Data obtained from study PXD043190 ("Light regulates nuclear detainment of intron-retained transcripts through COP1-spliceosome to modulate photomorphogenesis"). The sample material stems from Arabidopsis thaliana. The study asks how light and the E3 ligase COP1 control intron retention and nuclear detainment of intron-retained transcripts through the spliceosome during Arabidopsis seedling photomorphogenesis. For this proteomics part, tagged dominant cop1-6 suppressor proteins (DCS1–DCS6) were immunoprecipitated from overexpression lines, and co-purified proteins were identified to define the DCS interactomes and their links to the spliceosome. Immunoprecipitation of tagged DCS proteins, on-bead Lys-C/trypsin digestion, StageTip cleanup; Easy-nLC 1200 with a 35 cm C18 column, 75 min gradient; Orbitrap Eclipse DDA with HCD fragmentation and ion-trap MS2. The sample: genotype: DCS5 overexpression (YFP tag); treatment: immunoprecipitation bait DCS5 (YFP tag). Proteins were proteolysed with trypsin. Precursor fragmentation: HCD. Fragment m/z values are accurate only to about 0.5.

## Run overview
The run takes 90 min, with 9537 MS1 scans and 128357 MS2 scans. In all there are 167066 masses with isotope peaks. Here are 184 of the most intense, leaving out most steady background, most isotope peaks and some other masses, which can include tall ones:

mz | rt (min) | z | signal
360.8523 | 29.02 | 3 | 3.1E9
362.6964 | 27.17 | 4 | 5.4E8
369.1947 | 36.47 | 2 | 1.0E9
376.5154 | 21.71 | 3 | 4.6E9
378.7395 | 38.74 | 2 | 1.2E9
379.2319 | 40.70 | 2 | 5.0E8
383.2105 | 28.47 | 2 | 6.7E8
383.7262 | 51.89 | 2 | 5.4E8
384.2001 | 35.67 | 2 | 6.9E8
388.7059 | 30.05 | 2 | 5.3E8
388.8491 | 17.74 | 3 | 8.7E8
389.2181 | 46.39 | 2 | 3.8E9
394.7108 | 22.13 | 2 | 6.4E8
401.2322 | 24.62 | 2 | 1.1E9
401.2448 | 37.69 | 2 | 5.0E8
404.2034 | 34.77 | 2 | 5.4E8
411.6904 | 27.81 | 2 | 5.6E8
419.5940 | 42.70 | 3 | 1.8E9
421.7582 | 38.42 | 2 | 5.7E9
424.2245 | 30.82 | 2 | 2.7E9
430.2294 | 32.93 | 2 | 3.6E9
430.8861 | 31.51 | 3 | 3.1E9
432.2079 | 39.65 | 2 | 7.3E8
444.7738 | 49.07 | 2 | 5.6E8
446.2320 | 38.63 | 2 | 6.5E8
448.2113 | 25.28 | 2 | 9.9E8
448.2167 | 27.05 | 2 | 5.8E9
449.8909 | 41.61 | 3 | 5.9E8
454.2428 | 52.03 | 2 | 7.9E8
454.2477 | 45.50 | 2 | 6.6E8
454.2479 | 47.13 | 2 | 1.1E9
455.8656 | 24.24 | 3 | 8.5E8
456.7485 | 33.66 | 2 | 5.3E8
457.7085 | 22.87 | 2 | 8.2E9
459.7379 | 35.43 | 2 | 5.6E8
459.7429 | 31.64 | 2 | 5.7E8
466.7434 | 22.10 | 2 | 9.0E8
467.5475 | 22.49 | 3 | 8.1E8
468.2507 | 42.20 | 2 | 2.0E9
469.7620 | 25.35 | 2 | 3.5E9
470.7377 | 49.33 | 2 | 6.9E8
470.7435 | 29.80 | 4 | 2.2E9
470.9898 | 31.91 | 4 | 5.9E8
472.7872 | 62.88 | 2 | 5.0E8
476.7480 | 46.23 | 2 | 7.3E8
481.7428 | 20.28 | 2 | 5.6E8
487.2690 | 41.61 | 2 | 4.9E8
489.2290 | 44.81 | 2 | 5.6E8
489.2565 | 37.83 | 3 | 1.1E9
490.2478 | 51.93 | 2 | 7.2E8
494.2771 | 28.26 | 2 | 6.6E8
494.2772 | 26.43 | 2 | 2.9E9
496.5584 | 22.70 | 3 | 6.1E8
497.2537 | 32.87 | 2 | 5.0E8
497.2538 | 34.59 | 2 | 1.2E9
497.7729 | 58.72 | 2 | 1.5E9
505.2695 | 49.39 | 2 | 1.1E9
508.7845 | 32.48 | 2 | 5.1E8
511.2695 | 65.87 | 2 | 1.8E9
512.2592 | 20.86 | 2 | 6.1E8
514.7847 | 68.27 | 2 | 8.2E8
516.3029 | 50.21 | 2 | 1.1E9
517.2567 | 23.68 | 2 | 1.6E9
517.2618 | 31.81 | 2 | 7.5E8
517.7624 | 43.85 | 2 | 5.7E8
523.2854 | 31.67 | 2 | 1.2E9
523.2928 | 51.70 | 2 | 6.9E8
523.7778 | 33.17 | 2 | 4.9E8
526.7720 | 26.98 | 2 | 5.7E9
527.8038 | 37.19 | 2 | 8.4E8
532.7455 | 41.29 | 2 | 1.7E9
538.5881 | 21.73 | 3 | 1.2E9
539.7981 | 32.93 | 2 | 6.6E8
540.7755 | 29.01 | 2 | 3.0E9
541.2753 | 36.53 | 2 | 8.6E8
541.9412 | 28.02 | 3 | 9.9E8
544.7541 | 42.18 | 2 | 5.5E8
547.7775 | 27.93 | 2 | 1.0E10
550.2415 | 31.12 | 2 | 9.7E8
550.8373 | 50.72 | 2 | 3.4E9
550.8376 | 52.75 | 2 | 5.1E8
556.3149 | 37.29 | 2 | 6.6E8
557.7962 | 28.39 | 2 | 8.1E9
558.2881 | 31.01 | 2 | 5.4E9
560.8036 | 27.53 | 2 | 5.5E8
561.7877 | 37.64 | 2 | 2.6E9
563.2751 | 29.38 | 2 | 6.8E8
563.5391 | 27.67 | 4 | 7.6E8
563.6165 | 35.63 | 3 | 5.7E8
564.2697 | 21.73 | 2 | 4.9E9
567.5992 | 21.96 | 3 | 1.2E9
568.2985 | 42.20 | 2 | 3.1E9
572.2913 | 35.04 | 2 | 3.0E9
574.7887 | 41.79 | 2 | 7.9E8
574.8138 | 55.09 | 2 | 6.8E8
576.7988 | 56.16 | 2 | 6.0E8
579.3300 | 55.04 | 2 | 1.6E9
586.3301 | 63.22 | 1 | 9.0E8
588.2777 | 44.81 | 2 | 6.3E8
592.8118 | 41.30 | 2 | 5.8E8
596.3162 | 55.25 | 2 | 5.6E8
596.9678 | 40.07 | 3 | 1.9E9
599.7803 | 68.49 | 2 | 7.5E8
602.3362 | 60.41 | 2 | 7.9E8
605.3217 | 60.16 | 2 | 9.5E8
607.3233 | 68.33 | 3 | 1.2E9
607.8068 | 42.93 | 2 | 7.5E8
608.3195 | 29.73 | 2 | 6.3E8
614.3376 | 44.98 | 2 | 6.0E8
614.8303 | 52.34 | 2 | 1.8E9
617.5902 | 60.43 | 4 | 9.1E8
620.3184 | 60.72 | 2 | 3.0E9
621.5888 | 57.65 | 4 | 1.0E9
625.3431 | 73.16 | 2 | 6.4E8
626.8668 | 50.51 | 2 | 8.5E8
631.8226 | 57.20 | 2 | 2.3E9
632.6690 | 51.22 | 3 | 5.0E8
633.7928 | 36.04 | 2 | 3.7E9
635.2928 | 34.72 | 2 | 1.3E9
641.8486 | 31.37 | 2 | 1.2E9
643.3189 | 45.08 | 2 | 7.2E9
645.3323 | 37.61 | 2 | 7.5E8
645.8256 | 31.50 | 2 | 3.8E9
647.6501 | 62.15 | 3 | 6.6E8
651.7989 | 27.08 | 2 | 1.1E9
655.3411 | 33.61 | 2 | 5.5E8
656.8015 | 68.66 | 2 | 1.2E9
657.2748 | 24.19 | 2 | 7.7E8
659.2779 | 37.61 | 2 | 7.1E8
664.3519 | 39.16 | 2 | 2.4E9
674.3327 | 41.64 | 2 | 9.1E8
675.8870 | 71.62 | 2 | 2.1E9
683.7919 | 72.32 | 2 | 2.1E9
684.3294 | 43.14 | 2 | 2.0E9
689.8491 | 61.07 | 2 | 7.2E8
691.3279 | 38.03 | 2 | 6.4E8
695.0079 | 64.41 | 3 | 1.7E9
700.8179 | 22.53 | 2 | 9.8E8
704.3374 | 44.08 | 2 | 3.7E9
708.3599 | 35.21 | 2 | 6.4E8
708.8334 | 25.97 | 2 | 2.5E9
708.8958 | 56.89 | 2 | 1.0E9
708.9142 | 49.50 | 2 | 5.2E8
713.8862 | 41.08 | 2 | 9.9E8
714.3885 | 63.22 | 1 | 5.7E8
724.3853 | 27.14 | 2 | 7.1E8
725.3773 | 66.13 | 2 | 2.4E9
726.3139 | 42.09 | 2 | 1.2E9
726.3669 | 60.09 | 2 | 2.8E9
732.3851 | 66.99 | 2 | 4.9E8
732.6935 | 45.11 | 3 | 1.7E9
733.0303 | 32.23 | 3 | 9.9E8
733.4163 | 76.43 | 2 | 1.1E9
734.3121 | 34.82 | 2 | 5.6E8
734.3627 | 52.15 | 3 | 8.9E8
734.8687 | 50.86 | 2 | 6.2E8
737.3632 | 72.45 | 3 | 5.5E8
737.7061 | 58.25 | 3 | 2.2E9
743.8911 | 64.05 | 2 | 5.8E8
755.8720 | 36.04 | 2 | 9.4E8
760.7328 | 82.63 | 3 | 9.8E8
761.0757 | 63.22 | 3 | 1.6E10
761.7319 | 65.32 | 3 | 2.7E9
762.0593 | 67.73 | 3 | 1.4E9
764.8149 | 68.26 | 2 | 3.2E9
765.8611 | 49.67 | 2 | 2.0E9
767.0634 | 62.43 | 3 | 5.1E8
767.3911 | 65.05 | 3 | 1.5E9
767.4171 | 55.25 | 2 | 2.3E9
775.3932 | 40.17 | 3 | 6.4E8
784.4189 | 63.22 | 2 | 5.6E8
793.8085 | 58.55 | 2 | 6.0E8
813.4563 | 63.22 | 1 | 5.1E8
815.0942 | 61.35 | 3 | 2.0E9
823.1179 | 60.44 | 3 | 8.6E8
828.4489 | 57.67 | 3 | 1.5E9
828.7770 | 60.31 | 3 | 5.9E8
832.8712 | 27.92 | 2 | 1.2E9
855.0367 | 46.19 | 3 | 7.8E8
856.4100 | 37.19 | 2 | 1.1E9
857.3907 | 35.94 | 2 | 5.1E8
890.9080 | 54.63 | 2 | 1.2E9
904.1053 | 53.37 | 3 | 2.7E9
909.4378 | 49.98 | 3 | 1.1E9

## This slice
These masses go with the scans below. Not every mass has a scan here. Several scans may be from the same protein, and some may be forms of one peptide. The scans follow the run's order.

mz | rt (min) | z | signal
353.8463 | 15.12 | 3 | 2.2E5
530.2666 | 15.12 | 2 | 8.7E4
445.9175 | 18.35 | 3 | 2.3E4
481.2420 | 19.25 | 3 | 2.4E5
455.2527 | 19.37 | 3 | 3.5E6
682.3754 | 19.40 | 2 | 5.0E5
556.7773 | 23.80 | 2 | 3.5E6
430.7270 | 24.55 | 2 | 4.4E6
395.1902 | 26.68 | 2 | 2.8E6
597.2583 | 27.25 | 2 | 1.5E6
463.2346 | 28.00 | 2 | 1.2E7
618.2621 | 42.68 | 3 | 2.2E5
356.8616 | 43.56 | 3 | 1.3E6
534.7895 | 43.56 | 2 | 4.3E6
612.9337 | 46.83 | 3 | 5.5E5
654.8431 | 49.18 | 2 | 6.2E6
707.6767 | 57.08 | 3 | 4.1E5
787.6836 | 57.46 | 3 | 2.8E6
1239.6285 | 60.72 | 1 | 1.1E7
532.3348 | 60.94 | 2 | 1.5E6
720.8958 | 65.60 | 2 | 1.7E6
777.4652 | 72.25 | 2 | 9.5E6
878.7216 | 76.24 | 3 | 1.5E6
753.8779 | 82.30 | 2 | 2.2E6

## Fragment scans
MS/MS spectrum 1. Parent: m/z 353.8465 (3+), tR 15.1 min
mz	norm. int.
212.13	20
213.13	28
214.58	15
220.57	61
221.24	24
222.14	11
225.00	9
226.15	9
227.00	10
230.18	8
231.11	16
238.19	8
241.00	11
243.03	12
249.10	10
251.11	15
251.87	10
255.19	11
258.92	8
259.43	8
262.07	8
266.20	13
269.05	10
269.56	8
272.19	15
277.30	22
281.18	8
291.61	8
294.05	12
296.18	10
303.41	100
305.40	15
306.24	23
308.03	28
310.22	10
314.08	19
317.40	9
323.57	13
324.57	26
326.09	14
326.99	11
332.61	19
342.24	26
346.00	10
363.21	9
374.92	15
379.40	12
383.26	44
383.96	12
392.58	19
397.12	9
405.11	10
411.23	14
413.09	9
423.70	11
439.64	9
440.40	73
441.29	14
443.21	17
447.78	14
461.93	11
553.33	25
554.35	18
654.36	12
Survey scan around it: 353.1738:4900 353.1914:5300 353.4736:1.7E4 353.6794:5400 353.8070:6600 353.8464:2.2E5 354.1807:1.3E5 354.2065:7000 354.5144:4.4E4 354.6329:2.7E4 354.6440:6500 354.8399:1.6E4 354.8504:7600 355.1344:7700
Best hit: M[+15.9949]EETLHKR
How sure: 0.99
Explained peaks:
mz,ion
303.41,y(2)
440.40,y(3)
392.58,y(6)²⁺
379.40,b(6)²⁺
277.30,b(2) or y(4)²⁺
441.29,y(3) iso1

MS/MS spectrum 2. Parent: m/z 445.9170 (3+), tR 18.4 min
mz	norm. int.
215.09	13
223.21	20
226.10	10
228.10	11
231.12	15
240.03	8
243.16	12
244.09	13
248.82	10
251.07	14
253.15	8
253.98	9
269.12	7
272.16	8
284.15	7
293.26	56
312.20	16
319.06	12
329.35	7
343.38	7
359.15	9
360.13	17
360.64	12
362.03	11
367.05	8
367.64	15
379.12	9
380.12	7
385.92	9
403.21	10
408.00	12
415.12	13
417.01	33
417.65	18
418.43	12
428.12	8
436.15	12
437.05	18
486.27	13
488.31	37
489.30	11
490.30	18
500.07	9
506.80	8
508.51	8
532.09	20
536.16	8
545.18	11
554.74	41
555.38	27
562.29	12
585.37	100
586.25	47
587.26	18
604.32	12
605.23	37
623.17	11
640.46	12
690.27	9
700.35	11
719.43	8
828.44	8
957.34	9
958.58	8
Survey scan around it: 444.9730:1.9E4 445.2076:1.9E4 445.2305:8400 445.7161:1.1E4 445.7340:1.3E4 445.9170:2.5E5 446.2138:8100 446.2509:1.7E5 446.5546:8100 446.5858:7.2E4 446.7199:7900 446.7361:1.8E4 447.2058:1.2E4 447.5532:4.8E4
Best hit: KHIEKDPALER
How sure: 0.99
Explained peaks:
mz,ion
417.01,y(3)
488.31,y(4)
585.37,y(5)
293.26,y(5)²⁺
700.35,y(6)
828.44,y(7)
415.12,y(7)²⁺
957.34,y(8)
536.16,y(9)²⁺
604.32,y(10)²⁺
379.12,b(3)
319.06,b(5)²⁺
284.15,y(5)-H2O²⁺
490.30,b(4)-H2O
489.30,y(4) iso1
586.25,y(5) iso1

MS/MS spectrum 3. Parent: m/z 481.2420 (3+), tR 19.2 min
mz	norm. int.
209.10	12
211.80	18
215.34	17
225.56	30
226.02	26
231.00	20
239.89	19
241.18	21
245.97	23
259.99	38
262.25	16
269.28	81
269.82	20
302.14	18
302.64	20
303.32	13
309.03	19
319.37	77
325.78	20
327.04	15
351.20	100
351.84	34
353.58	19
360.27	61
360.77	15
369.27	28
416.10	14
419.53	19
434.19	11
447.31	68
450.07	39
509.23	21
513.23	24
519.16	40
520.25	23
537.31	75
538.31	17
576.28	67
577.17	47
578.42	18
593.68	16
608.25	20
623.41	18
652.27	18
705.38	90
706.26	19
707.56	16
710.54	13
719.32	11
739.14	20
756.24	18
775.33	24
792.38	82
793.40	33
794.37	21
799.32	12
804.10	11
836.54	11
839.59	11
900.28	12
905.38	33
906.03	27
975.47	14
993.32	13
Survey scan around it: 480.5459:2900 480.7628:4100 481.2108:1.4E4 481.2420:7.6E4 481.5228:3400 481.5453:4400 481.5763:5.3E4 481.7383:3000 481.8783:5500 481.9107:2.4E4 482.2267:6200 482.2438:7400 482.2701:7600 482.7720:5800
Best hit: RGHVSLSEEQGSR
How sure: 0.99
Explained peaks:
mz,ion
262.25,y(2)
319.37,y(3)
447.31,y(4)
576.28,y(5)
705.38,y(6)
792.38,y(7)
905.38,y(8)
351.20,b(3)
537.31,b(5)
269.28,b(5)²⁺
325.78,b(6)²⁺
369.27,b(7)²⁺
302.14,y(3)-NH3
775.33,y(7)-NH3
975.47,y(9)-NH3
360.27,b(7)-H2O²⁺
538.31,b(5) iso1
706.26,y(6) iso1
793.40,y(7) iso1

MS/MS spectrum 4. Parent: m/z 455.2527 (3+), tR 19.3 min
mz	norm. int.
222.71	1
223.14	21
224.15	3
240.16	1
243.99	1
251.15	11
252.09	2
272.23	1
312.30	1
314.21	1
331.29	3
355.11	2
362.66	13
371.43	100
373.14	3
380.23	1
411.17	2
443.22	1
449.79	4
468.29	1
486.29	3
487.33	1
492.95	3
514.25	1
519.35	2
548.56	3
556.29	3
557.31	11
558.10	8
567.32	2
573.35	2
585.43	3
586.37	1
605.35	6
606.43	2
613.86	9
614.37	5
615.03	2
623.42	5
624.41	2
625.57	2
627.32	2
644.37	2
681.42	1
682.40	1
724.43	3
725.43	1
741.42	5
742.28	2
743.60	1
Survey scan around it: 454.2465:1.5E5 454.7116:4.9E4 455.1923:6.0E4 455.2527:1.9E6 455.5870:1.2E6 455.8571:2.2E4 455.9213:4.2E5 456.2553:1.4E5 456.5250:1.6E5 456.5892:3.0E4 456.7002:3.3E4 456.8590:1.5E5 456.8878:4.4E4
Best hit: HIEKDPALERR
How sure: 0.99
Explained peaks:
mz,ion
331.29,y(2)
573.35,y(4)
741.42,y(6)
371.43,y(6)²⁺
492.95,y(8)²⁺
557.31,y(9)²⁺
613.86,y(10)²⁺
251.15,b(2)
623.42,b(5)
556.29,y(4)-NH3
627.32,y(5)-NH3
724.43,y(6)-NH3
223.14,a(2)
362.66,y(6)-NH3²⁺ or y(6)-H2O²⁺
624.41,b(5) iso1
725.43,y(6)-NH3 iso1
742.28,y(6) iso1

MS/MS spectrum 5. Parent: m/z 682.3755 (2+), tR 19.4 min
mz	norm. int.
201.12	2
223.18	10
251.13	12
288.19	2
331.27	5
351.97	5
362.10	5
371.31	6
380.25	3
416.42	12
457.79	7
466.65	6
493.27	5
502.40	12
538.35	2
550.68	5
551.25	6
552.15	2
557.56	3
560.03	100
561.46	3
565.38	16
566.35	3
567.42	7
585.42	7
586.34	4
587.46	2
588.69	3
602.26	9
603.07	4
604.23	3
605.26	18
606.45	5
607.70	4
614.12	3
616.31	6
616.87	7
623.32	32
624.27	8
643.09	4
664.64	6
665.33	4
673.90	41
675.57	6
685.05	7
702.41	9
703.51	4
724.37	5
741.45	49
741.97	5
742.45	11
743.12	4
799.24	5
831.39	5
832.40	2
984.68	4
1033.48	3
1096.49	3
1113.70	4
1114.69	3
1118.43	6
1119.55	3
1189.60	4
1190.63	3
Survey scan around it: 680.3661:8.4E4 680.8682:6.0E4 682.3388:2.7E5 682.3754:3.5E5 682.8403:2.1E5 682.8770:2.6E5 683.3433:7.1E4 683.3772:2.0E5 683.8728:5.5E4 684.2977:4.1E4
Same neutral mass as scan 4, at another charge and at about the same time. Shared peaks include scan 4's b(2), b(5), y(2) and y(6).
Best hit: HIEKDPALERR
How sure: 0.99
Explained peaks:
mz,ion
331.27,y(2)
741.45,y(6)
984.68,y(8)
1113.70,y(9)
251.13,b(2)
380.25,b(3)
623.32,b(5)
1033.48,b(9)
1189.60,b(10)
724.37,y(6)-NH3
1096.49,y(9)-NH3
362.10,b(3)-H2O
605.26,b(5)-H2O
702.41,b(6)-H2O
223.18,a(2)
606.45,b(5)-H2O iso1
624.27,b(5) iso1
703.51,b(6)-H2O iso1
1114.69,y(9) iso1
1190.63,b(10) iso1

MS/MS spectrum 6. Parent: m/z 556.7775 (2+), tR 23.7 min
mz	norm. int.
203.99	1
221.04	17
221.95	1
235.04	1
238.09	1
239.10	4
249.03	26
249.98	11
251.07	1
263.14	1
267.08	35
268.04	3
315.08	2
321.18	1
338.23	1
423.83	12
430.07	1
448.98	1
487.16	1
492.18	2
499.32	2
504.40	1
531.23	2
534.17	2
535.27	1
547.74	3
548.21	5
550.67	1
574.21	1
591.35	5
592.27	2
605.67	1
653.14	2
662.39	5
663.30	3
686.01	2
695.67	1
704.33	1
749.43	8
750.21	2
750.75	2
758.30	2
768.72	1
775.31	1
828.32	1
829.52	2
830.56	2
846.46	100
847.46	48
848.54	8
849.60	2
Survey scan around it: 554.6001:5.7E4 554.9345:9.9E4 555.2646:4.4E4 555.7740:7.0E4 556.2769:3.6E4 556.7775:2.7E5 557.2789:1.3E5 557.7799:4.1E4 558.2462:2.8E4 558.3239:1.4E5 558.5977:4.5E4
Best hit: EHPSAGPVYR
How sure: 0.99
Explained peaks:
mz,ion
591.35,y(5)
662.39,y(6)
749.43,y(7)
846.46,y(8)
423.83,y(8)²⁺
267.08,b(2)
829.52,y(8)-NH3
249.03,b(2)-H2O
239.10,a(2)
547.74,precursor-H2O²⁺
592.27,y(5) iso1
663.30,y(6) iso1
847.46,y(8) iso1

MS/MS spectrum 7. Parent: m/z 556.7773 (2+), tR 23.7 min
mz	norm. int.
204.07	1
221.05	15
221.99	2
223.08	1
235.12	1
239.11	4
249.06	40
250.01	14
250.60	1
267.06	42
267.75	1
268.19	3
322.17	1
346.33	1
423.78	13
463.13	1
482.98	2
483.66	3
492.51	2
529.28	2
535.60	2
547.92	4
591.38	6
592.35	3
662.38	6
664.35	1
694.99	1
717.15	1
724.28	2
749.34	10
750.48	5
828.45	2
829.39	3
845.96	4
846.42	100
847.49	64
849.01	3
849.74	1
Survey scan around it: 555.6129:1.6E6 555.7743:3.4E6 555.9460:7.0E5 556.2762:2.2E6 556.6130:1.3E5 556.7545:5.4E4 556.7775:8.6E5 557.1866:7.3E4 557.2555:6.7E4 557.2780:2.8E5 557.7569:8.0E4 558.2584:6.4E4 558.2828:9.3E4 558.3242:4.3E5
Same precursor as scan 6 and at about the same time. Shared peaks include scan 6's b(2), y(5), y(6), y(7), y(8) and y(8)²⁺.
Best hit: EHPSAGPVYR
How sure: 0.99
Explained peaks:
mz,ion
591.38,y(5)
662.38,y(6)
749.34,y(7)
846.42,y(8)
423.78,y(8)²⁺
267.06,b(2)
828.45,y(8)-H2O
829.39,y(8)-NH3
249.06,b(2)-H2O
239.11,a(2)
547.92,precursor-H2O²⁺
592.35,y(5) iso1
750.48,y(7) iso1
847.49,y(8) iso1

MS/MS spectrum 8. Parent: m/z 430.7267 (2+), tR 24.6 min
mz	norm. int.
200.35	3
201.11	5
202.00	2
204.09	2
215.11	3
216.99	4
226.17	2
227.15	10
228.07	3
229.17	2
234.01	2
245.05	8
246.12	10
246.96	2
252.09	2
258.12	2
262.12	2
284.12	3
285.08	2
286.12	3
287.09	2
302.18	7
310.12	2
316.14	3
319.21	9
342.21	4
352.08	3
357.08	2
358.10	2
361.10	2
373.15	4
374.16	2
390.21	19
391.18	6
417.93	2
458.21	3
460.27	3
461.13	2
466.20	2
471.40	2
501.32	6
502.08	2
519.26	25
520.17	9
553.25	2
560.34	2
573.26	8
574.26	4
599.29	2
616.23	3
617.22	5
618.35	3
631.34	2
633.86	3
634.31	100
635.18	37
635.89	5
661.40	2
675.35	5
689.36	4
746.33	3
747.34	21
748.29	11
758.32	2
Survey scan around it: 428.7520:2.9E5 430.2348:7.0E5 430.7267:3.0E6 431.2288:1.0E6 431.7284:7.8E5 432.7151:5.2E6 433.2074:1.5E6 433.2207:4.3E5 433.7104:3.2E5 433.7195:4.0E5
Best hit: LIDEAGSR
How sure: 0.99
Explained peaks:
mz,ion
262.12,y(2)
319.21,y(3)
390.21,y(4)
519.26,y(5)
634.31,y(6)
747.34,y(7)
227.15,b(2)
342.21,b(3)
599.29,b(6)
245.05,y(2)-NH3
302.18,y(3)-NH3
373.15,y(4)-NH3
501.32,y(5)-H2O
617.22,y(6)-NH3
391.18,y(4) iso1
520.17,y(5) iso1
618.35,y(6)-NH3 iso1
635.18,y(6) iso1
748.29,y(7) iso1

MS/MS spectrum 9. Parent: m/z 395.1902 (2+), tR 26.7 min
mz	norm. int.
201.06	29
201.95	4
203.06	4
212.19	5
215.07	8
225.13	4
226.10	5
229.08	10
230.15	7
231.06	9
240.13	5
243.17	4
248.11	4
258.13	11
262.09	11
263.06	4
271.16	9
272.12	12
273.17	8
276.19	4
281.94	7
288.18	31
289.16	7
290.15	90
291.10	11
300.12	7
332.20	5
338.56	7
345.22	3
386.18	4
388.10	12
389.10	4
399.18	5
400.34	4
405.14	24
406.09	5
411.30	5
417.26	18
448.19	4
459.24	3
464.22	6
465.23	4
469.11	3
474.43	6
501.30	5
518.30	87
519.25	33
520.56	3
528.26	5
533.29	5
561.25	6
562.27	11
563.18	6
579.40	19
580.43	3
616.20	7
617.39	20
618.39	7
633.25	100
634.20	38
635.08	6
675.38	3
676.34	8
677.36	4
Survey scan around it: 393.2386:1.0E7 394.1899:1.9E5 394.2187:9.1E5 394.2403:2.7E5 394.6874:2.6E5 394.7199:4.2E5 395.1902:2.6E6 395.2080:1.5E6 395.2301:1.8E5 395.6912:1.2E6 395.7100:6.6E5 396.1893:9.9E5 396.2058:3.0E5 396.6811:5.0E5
Best hit: GVDIDDR
How sure: 0.70
Explained peaks:
mz,ion
290.15,y(2)
405.14,y(3)
518.30,y(4)
633.25,y(5)
272.12,b(3)
388.10,y(3)-NH3
389.10,y(3)-NH3 iso1
406.09,y(3) iso1
519.25,y(4) iso1
634.20,y(5) iso1

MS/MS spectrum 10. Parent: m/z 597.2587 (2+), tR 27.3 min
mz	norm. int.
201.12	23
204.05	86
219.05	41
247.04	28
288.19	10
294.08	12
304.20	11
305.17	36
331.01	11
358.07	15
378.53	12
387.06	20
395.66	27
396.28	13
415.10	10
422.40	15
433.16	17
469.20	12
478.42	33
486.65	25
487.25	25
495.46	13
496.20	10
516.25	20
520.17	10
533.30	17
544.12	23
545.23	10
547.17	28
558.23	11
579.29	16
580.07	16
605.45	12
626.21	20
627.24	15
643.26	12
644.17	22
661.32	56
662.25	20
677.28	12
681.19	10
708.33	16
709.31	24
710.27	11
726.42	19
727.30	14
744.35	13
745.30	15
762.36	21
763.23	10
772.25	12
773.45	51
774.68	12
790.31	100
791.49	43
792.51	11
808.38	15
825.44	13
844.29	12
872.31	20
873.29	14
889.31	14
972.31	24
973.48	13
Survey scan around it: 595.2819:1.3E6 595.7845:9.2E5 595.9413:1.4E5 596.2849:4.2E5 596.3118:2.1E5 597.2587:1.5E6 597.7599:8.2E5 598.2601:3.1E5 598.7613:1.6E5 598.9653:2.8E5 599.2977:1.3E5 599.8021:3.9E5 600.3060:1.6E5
Best hit: M[+15.9949]VGENNEVTAN
How sure: 0.99
Explained peaks:
mz,ion
204.05,y(2)
305.17,y(3)
533.30,y(5)
247.04,b(2)
304.20,b(3)
433.16,b(4)
547.17,b(5)
661.32,b(6)
790.31,b(7)
889.31,b(8)
516.25,y(5)-NH3
744.35,y(7)-NH3
415.10,b(4)-H2O
643.26,b(6)-H2O
644.17,b(6)-NH3
772.25,b(7)-H2O
972.31,b(9)-H2O
219.05,a(2)
872.31,b(8)-NH3 or y(8)-H2O
662.25,b(6) iso1
791.49,b(7) iso1
973.48,b(9)-H2O iso1

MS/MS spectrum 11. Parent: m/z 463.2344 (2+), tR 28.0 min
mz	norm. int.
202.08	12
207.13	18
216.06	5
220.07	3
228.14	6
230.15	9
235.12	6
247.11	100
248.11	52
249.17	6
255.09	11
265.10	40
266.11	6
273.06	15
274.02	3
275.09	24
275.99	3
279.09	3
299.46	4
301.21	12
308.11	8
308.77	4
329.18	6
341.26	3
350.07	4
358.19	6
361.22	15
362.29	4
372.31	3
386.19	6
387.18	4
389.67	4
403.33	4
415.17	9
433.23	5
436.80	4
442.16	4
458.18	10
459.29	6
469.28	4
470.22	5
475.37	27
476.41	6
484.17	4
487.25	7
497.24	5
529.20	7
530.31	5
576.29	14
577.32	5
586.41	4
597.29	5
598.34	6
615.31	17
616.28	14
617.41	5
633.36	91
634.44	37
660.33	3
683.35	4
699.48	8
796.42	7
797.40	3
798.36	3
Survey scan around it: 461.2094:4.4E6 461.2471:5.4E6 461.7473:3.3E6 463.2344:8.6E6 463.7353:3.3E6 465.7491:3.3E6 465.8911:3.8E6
Best hit: EYGTNLTK
How sure: 0.99
Explained peaks:
mz,ion
361.22,y(3)
475.37,y(4)
576.29,y(5)
633.36,y(6)
796.42,y(7)
350.07,b(3)
230.15,y(2)-H2O
458.18,y(4)-NH3
615.31,y(6)-H2O
275.09,b(2)-H2O
433.23,b(4)-H2O
660.33,b(6)-H2O
265.10,a(2)
362.29,y(3) iso1
476.41,y(4) iso1
577.32,y(5) iso1
634.44,y(6) iso1
797.40,y(7) iso1

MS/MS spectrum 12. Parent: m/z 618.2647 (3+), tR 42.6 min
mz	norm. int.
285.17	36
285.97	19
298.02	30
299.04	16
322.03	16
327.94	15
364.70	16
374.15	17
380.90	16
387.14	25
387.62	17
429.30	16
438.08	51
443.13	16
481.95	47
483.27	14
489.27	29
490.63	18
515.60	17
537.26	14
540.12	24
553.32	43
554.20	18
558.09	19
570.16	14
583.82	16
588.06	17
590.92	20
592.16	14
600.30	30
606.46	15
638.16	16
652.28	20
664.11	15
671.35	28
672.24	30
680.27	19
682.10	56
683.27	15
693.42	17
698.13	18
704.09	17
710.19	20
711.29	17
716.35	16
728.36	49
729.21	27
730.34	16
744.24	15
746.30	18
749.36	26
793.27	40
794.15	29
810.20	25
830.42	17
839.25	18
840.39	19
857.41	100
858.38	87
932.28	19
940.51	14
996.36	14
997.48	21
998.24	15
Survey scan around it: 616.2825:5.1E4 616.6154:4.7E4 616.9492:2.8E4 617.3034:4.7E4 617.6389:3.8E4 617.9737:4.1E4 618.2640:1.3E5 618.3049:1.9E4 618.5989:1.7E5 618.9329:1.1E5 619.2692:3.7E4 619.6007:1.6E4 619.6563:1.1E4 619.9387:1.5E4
Best hit: FHTGDIGEWQEDGSM[+15.9949]K
How sure: 0.99
Explained peaks:
mz,ion
438.08,y(4)
553.32,y(5)
996.36,y(8)
285.17,b(2)
443.13,b(4)
671.35,b(6)
728.36,b(7)
364.70,b(7)²⁺
857.41,b(8)
429.30,b(8)²⁺
554.20,y(5) iso1
729.21,b(7) iso1

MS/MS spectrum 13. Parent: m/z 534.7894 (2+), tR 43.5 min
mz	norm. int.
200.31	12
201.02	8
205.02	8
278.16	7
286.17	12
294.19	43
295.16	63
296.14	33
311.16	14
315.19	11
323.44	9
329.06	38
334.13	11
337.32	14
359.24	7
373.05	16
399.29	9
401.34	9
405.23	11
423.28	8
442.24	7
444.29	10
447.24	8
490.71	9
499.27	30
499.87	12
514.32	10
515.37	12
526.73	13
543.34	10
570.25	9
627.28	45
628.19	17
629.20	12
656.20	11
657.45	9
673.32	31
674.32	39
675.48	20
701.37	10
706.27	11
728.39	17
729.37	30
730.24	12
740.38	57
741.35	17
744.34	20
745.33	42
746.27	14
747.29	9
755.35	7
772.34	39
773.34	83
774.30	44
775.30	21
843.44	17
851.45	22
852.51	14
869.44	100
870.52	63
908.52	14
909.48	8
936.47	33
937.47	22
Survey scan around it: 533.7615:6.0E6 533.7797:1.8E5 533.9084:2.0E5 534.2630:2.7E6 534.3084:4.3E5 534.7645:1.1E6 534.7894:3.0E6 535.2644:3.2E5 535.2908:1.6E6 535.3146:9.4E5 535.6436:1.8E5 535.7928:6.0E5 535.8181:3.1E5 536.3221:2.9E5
Best hit: AKELGFEFK
How sure: 0.99
Explained peaks:
mz,ion
294.19,y(2)
423.28,y(3)
570.25,y(4)
627.28,y(5)
740.38,y(6)
869.44,y(7)
329.06,b(3)
442.24,b(4)
499.27,b(5)
405.23,y(3)-H2O
851.45,y(7)-H2O
311.16,b(3)-H2O
628.19,y(5) iso1
741.35,y(6) iso1
852.51,y(7)-H2O iso1
870.52,y(7) iso1

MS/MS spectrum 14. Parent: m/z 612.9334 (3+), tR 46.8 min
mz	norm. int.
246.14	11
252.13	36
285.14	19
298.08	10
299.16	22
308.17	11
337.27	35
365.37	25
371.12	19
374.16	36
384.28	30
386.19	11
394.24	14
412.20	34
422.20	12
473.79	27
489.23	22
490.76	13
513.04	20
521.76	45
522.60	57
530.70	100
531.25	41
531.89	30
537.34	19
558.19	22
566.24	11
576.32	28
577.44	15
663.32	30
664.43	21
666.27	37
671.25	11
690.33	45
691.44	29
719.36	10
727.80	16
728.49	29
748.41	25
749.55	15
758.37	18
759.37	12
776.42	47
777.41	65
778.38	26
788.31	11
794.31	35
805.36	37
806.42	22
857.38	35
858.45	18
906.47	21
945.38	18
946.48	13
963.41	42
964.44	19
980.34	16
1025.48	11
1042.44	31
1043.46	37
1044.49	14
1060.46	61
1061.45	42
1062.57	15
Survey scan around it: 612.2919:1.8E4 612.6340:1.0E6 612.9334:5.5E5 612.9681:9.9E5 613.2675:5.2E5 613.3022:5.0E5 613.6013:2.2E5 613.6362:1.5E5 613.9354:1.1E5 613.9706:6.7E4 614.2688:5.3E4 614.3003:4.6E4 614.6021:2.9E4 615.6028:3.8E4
Relative to scan 12, the neutral mass is about 15.99 Da lighter. Shared peaks include scan 12's b(2), b(6) and b(8). Shifted by that mass: that scan's y(4) to 422.20, y(5) to 537.34, y(8) to 980.34.
Best hit: FHTGDIGEWQEDGSMK
How sure: 0.99
Explained peaks:
mz,ion
422.20,y(4)
537.34,y(5)
666.27,y(6)
794.31,y(7)
980.34,y(8)
490.76,y(8)²⁺
285.14,b(2)
386.19,b(3)
558.19,b(5)
671.25,b(6)
857.38,b(8)
1043.46,b(9)
522.60,b(9)²⁺
1025.48,b(9)-H2O
727.80,b(13)-H2O²⁺
858.45,b(8) iso1
1044.49,b(9) iso1

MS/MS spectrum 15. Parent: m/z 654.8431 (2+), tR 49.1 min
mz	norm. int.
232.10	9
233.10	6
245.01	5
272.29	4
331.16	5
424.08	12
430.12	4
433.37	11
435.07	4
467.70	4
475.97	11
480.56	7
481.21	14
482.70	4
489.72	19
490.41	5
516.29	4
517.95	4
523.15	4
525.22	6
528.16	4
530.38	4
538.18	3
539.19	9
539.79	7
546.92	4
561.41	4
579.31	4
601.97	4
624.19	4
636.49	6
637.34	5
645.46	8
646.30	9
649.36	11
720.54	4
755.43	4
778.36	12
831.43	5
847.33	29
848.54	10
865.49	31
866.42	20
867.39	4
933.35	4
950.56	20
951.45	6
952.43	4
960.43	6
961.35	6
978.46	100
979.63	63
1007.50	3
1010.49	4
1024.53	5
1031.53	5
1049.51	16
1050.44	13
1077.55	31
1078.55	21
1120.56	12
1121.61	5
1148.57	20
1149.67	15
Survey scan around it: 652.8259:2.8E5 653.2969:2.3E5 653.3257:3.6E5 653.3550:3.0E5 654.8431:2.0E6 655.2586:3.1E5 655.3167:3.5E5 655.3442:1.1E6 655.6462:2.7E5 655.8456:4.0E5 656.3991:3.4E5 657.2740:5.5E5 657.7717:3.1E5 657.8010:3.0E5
Best hit: LRYTDESLVAAA
How sure: 0.99
Explained peaks:
mz,ion
232.10,y(3)
331.16,y(4)
649.36,b(5)
778.36,b(6)
865.49,b(7)
978.46,b(8)
489.72,b(8)²⁺
1077.55,b(9)
539.19,b(9)²⁺
1148.57,b(10)
516.29,b(4)-H2O
847.33,b(7)-H2O
960.43,b(8)-H2O
961.35,b(8)-NH3
1049.51,a(9)
1120.56,a(10)
433.37,b(3) or b(7)²⁺
866.42,b(7) iso1
979.63,b(8) iso1
1078.55,b(9) iso1
1149.67,b(10) iso1

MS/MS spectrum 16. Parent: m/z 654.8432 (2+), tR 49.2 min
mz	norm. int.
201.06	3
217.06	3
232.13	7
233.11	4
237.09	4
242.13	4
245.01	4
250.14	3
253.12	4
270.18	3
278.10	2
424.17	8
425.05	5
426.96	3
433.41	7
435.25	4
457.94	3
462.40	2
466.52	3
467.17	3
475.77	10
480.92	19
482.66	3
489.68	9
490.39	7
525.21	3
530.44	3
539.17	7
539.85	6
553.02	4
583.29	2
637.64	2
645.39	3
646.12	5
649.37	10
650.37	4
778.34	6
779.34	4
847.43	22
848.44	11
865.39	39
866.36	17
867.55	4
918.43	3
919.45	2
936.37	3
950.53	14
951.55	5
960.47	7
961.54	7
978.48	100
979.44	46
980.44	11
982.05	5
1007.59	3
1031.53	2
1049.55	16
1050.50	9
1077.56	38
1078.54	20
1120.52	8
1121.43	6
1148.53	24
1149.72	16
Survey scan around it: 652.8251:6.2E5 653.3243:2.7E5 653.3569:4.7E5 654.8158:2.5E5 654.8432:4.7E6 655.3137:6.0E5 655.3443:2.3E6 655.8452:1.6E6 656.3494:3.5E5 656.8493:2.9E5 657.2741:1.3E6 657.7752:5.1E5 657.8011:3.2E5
The same precursor as scan 15 and at about the same time. Shared peaks include scan 15's b(5), b(6), b(7), b(8), b(8)²⁺, b(9), b(10) and y(3).
Best hit: LRYTDESLVAAA
How sure: 0.99
Explained peaks:
mz,ion
232.13,y(3)
270.18,b(2)
649.37,b(5)
778.34,b(6)
865.39,b(7)
978.48,b(8)
489.68,b(8)²⁺
1077.56,b(9)
1148.53,b(10)
253.12,b(2)-NH3
847.43,b(7)-H2O
960.47,b(8)-H2O
480.92,b(8)-H2O²⁺
242.13,a(2)
950.53,a(8)
1049.55,a(9)
1120.52,a(10)
650.37,b(5) iso1
848.44,b(7)-H2O iso1
866.36,b(7) iso1
979.44,b(8) iso1
1078.54,b(9) iso1
1149.72,b(10) iso1

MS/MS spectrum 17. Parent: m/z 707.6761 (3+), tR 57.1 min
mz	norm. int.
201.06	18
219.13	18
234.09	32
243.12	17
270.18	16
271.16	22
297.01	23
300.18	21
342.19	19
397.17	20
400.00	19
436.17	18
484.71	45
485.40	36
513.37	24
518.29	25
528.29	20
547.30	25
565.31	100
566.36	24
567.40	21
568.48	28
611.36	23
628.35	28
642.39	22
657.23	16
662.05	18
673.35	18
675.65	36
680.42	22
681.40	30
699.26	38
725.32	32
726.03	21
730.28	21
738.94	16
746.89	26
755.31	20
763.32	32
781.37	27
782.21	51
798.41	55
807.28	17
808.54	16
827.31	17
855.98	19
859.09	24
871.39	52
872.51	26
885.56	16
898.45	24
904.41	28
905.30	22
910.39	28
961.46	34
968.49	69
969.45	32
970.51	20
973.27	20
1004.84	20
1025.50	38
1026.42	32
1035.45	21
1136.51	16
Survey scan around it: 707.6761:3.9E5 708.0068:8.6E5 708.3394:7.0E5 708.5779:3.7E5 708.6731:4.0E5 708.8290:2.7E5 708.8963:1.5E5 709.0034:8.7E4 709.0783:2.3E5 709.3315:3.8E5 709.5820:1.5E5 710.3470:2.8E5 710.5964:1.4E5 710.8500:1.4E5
Best hit: AQAEIDAVLGQGPPTYESM[+15.9949]K
How sure: 0.99
Explained peaks:
mz,ion
673.35,y(5)
871.39,y(7)
436.17,y(7)²⁺
968.49,y(8)
1025.50,y(9)
961.46,y(18)²⁺
271.16,b(3)
628.35,b(6)
699.26,b(7)
798.41,b(8)
484.71,b(10)²⁺
725.32,b(15)²⁺
681.40,b(7)-H2O
781.37,b(8)-NH3
243.12,a(3)
513.37,b(5) or y(9)²⁺
568.48,b(12)-H2O²⁺ or y(10)-H2O²⁺
872.51,y(7) iso1
969.45,y(8) iso1

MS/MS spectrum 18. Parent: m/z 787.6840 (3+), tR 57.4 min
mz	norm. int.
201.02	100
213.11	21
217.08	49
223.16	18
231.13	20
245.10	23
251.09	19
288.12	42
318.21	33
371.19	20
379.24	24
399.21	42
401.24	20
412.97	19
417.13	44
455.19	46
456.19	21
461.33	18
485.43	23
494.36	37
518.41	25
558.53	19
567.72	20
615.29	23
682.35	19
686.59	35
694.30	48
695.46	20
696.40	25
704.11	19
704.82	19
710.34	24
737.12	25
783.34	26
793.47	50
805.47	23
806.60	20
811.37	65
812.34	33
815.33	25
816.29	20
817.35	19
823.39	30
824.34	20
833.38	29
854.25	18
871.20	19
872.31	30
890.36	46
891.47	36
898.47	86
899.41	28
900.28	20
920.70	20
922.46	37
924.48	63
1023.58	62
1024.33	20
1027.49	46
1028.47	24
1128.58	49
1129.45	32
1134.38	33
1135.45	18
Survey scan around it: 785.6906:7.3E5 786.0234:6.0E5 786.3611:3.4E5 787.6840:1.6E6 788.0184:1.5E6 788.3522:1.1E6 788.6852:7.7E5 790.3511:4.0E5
Best hit: AESETGEEGPM[+15.9949]VTESDIQHIVS
How sure: 0.99
Explained peaks:
mz,ion
318.21,y(3)
455.19,y(4)
696.40,y(6)
811.37,y(7)
898.47,y(8)
1027.49,y(9)
1128.58,y(10)
922.46,y(17)²⁺
201.02,b(2)
288.12,b(3)
417.13,b(4)
890.36,b(9)
1134.38,b(11)
567.72,b(11)²⁺
815.33,b(8)-H2O
872.31,b(9)-H2O
833.38,b(8) or b(16)²⁺
812.34,y(7) iso1
899.41,y(8) iso1
1028.47,y(9) iso1
1129.45,y(10) iso1
1135.45,b(11) iso1

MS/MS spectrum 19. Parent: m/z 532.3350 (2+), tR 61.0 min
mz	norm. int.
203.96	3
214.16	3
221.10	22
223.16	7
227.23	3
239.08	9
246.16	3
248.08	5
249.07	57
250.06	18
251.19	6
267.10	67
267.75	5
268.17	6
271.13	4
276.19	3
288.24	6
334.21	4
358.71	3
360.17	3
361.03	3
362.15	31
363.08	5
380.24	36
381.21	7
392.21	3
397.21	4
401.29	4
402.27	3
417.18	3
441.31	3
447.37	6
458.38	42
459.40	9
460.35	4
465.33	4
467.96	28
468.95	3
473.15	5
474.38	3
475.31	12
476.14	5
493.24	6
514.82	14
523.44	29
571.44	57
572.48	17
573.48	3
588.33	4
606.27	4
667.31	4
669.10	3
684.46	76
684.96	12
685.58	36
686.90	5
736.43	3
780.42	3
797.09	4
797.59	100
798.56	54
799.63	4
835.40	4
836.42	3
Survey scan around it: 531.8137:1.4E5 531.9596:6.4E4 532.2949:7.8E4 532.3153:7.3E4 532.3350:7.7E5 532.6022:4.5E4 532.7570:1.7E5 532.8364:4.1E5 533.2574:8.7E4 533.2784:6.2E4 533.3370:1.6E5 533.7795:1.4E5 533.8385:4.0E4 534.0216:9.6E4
Best hit: EHLLLGLLR
How sure: 0.99
Explained peaks:
mz,ion
288.24,y(2)
401.29,y(3)
458.38,y(4)
571.44,y(5)
684.46,y(6)
797.59,y(7)
467.96,y(8)²⁺
267.10,b(2)
380.24,b(3)
493.24,b(4)
441.31,y(4)-NH3
249.07,b(2)-H2O
362.15,b(3)-H2O
475.31,b(4)-H2O
588.33,b(5)-H2O
239.08,a(2)
465.33,a(4)
523.44,precursor-H2O²⁺
363.08,b(3)-H2O iso1
381.21,b(3) iso1
459.40,y(4) iso1
572.48,y(5) iso1
798.56,y(7) iso1

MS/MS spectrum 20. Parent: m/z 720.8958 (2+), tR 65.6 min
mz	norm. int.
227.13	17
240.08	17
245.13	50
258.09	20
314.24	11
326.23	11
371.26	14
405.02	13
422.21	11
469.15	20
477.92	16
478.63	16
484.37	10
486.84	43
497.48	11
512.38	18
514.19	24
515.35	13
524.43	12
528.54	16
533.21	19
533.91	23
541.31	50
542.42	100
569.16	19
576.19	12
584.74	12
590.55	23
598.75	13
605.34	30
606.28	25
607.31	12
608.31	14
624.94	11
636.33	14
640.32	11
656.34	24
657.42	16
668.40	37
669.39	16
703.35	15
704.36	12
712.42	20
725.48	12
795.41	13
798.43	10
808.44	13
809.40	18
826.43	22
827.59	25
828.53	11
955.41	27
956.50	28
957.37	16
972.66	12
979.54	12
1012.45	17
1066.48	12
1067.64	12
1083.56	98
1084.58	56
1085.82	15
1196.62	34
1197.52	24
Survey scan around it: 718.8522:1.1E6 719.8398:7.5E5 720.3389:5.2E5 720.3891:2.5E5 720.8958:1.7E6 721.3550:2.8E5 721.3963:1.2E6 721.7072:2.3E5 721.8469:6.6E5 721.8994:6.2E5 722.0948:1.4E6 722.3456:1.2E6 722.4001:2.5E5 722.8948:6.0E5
Best hit: LGHNFVGTEQILL
How sure: 0.99
Explained peaks:
mz,ion
245.13,y(2)
422.21,b(4)
569.16,b(5)
668.40,b(6)
725.48,b(7)
826.43,b(8)
955.41,b(9)
1083.56,b(10)
542.42,b(10)²⁺
1196.62,b(11)
227.13,y(2)-H2O
808.44,b(8)-H2O
809.40,b(8)-NH3
1066.48,b(10)-NH3
541.31,a(5)
798.43,a(8)
669.39,b(6) iso1
1084.58,b(10) iso1
1197.52,b(11) iso1

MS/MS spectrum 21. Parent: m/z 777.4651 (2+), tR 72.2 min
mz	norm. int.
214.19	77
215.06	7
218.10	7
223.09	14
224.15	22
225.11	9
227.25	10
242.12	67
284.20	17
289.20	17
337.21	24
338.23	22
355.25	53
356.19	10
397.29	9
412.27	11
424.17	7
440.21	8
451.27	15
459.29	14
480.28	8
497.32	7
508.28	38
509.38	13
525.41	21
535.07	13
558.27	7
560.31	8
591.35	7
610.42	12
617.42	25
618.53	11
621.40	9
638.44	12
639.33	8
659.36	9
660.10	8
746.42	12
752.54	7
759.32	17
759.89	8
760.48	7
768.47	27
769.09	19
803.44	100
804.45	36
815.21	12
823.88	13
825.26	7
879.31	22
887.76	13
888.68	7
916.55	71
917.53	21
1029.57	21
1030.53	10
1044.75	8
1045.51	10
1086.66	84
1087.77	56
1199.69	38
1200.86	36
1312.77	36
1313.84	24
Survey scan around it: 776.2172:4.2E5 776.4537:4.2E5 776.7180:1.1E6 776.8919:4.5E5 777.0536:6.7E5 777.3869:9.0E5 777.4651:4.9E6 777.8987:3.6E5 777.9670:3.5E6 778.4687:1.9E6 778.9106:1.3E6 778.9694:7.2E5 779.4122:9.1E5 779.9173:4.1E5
Best hit: QILLGLIGEGTGIAAK
How sure: 0.99
Explained peaks:
mz,ion
218.10,y(2)
289.20,y(3)
459.29,y(5)
560.31,y(6)
617.42,y(7)
746.42,y(8)
803.44,y(9)
916.55,y(10)
1029.57,y(11)
1086.66,y(12)
1199.69,y(13)
1312.77,y(14)
242.12,b(2)
355.25,b(3)
525.41,b(5)
638.44,b(6)
591.35,y(13)-H2O²⁺
224.15,b(2)-H2O
337.21,b(3)-H2O
451.27,b(4)-NH3
508.28,b(5)-NH3
621.40,b(6)-NH3
214.19,a(2)
440.21,a(4)
497.32,a(5)
610.42,a(6)
768.47,precursor-H2O²⁺
356.19,b(3) iso1
509.38,b(5)-NH3 iso1
618.53,y(7) iso1
804.45,y(9) iso1
917.53,y(10) iso1
1030.53,y(11) iso1
1087.77,y(12) iso1
1200.86,y(13) iso1
1313.84,y(14) iso1

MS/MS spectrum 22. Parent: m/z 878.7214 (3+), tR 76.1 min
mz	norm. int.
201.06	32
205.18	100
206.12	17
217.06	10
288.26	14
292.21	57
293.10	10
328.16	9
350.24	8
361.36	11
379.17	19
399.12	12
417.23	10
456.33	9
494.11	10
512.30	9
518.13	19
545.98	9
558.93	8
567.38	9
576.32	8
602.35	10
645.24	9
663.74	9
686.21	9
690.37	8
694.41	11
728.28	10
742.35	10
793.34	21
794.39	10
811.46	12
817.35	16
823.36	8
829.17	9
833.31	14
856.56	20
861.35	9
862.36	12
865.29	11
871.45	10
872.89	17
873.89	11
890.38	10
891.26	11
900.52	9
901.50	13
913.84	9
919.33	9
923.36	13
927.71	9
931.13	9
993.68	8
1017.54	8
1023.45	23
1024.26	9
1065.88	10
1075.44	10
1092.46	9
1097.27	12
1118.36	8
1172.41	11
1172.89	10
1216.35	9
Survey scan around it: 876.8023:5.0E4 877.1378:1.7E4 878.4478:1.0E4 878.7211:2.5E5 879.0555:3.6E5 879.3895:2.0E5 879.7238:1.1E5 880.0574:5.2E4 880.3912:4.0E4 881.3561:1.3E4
Relative to scan 18, the neutral mass is about 273.11 Da heavier. Recurring here: that scan's b(2), b(4) and b(9). Moved by the same mass: scan 18's y(4) to 728.28 (y(6) here).
Best hit: AESETGEEGPM[+15.9949]VTESDIQHIVSSW
How sure: 0.90
Explained peaks:
mz,ion
205.18,y(1)
292.21,y(2)
379.17,y(3)
728.28,y(6)
856.56,y(7)
901.50,y(16)²⁺
201.06,b(2)
417.23,b(4)
518.13,b(5)
833.31,b(8)
890.38,b(9)
1172.41,b(22)²⁺
399.12,b(4)-H2O
686.21,b(7)-H2O
288.26,b(3) or b(6)²⁺

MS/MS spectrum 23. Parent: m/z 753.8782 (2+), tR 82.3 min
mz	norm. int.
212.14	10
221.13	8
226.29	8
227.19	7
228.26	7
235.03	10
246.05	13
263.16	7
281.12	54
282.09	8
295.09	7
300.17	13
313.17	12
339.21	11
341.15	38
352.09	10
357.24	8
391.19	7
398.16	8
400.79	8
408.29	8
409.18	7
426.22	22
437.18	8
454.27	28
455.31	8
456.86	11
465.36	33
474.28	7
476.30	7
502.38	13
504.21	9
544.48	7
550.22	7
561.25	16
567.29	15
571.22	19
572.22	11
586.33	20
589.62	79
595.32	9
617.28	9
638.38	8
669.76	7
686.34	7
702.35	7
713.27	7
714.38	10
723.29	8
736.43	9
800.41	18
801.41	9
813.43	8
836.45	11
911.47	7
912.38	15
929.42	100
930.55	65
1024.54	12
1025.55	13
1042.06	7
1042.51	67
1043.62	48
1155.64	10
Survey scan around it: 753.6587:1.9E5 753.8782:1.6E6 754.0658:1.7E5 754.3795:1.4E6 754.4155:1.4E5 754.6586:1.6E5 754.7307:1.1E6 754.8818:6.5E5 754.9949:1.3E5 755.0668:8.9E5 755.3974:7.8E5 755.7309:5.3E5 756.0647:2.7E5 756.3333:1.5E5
Best hit: SPGALYPNEIIADF
How sure: 0.99
Explained peaks:
mz,ion
281.12,y(2)
352.09,y(3)
465.36,y(4)
313.17,b(4)
426.22,b(5)
686.34,b(7)
800.41,b(8)
929.42,b(9)
1042.51,b(10)
1155.64,b(11)
263.16,y(2)-H2O
295.09,b(4)-H2O
408.29,b(5)-H2O
571.22,b(6)-H2O
911.47,b(9)-H2O
912.38,b(9)-NH3
1024.54,b(10)-H2O
1025.55,b(10)-NH3
398.16,a(5)
801.41,b(8) iso1
930.55,b(9) iso1
1043.62,b(10) iso1

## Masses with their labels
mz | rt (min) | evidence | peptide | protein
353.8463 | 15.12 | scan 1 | M[+15.9949]EETLHKR | CLPC1
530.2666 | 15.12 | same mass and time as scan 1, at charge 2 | M[+15.9949]EETLHKR | CLPC1
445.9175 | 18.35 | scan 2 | KHIEKDPALER | CLPC1 (or a close relative)
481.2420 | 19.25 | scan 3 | RGHVSLSEEQGSR | TRS130
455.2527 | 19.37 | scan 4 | HIEKDPALERR | CLPC1 (or a close relative)
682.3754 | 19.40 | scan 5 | HIEKDPALERR | CLPC1 (or a close relative)
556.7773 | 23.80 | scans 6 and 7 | EHPSAGPVYR | LACS2
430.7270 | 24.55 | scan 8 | LIDEAGSR | CLPC1 (or a close relative)
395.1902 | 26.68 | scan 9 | GVDIDDR (uncertain) | CYP97B3, if the peptide is right
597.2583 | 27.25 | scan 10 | M[+15.9949]VGENNEVTAN | CLPC1
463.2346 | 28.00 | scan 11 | EYGTNLTK | CLPC1 (or a close relative)
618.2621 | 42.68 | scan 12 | FHTGDIGEWQEDGSM[+15.9949]K | LACS2
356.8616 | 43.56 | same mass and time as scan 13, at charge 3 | AKELGFEFK | GC1
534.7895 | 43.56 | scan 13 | AKELGFEFK | GC1
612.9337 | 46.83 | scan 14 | FHTGDIGEWQEDGSMK | LACS2
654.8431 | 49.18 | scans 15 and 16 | LRYTDESLVAAA | CLPC1
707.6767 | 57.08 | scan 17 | AQAEIDAVLGQGPPTYESM[+15.9949]K | CYP97B3
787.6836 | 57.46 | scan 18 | AESETGEEGPM[+15.9949]VTESDIQHIVS | CLPC1
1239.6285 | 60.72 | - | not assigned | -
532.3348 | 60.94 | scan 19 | EHLLLGLLR | CLPC1 (or a close relative)
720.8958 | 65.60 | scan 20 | LGHNFVGTEQILL | CLPC1 (or a close relative)
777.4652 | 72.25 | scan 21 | QILLGLIGEGTGIAAK | CLPC1 (or a close relative)
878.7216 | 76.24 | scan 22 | AESETGEEGPM[+15.9949]VTESDIQHIVSSW | CLPC1
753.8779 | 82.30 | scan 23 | SPGALYPNEIIADF | CYP97B3

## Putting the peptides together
- Scans 1, 2, 4, 5, 8, 10, 11, 15, 16, 18, 19, 20, 21 and 22: 12 peptides of Chaperone protein ClpC1, chloroplastic (CLPC1, Q9FI56). These scans cover residues 116-140, 199-207, 234-244, 259-266, 416-427, 458-469, 488-495, 560-583 and 602-609 of its 929 residues. 7 of the peptides could also come from a close relative.
- Scans 6, 7, 12 and 14: 2 peptides of Long chain acyl-CoA synthetase 2 (LACS2, Q9XIA9). These scans cover residues 20-29 and 499-514 of its 665 residues.
- Scans 17 and 23: 2 peptides of Cytochrome P450 97B3, chloroplastic (CYP97B3, O23365). These scans cover residues 385-404 and 500-513 of its 580 residues. Scan 9 may belong here too.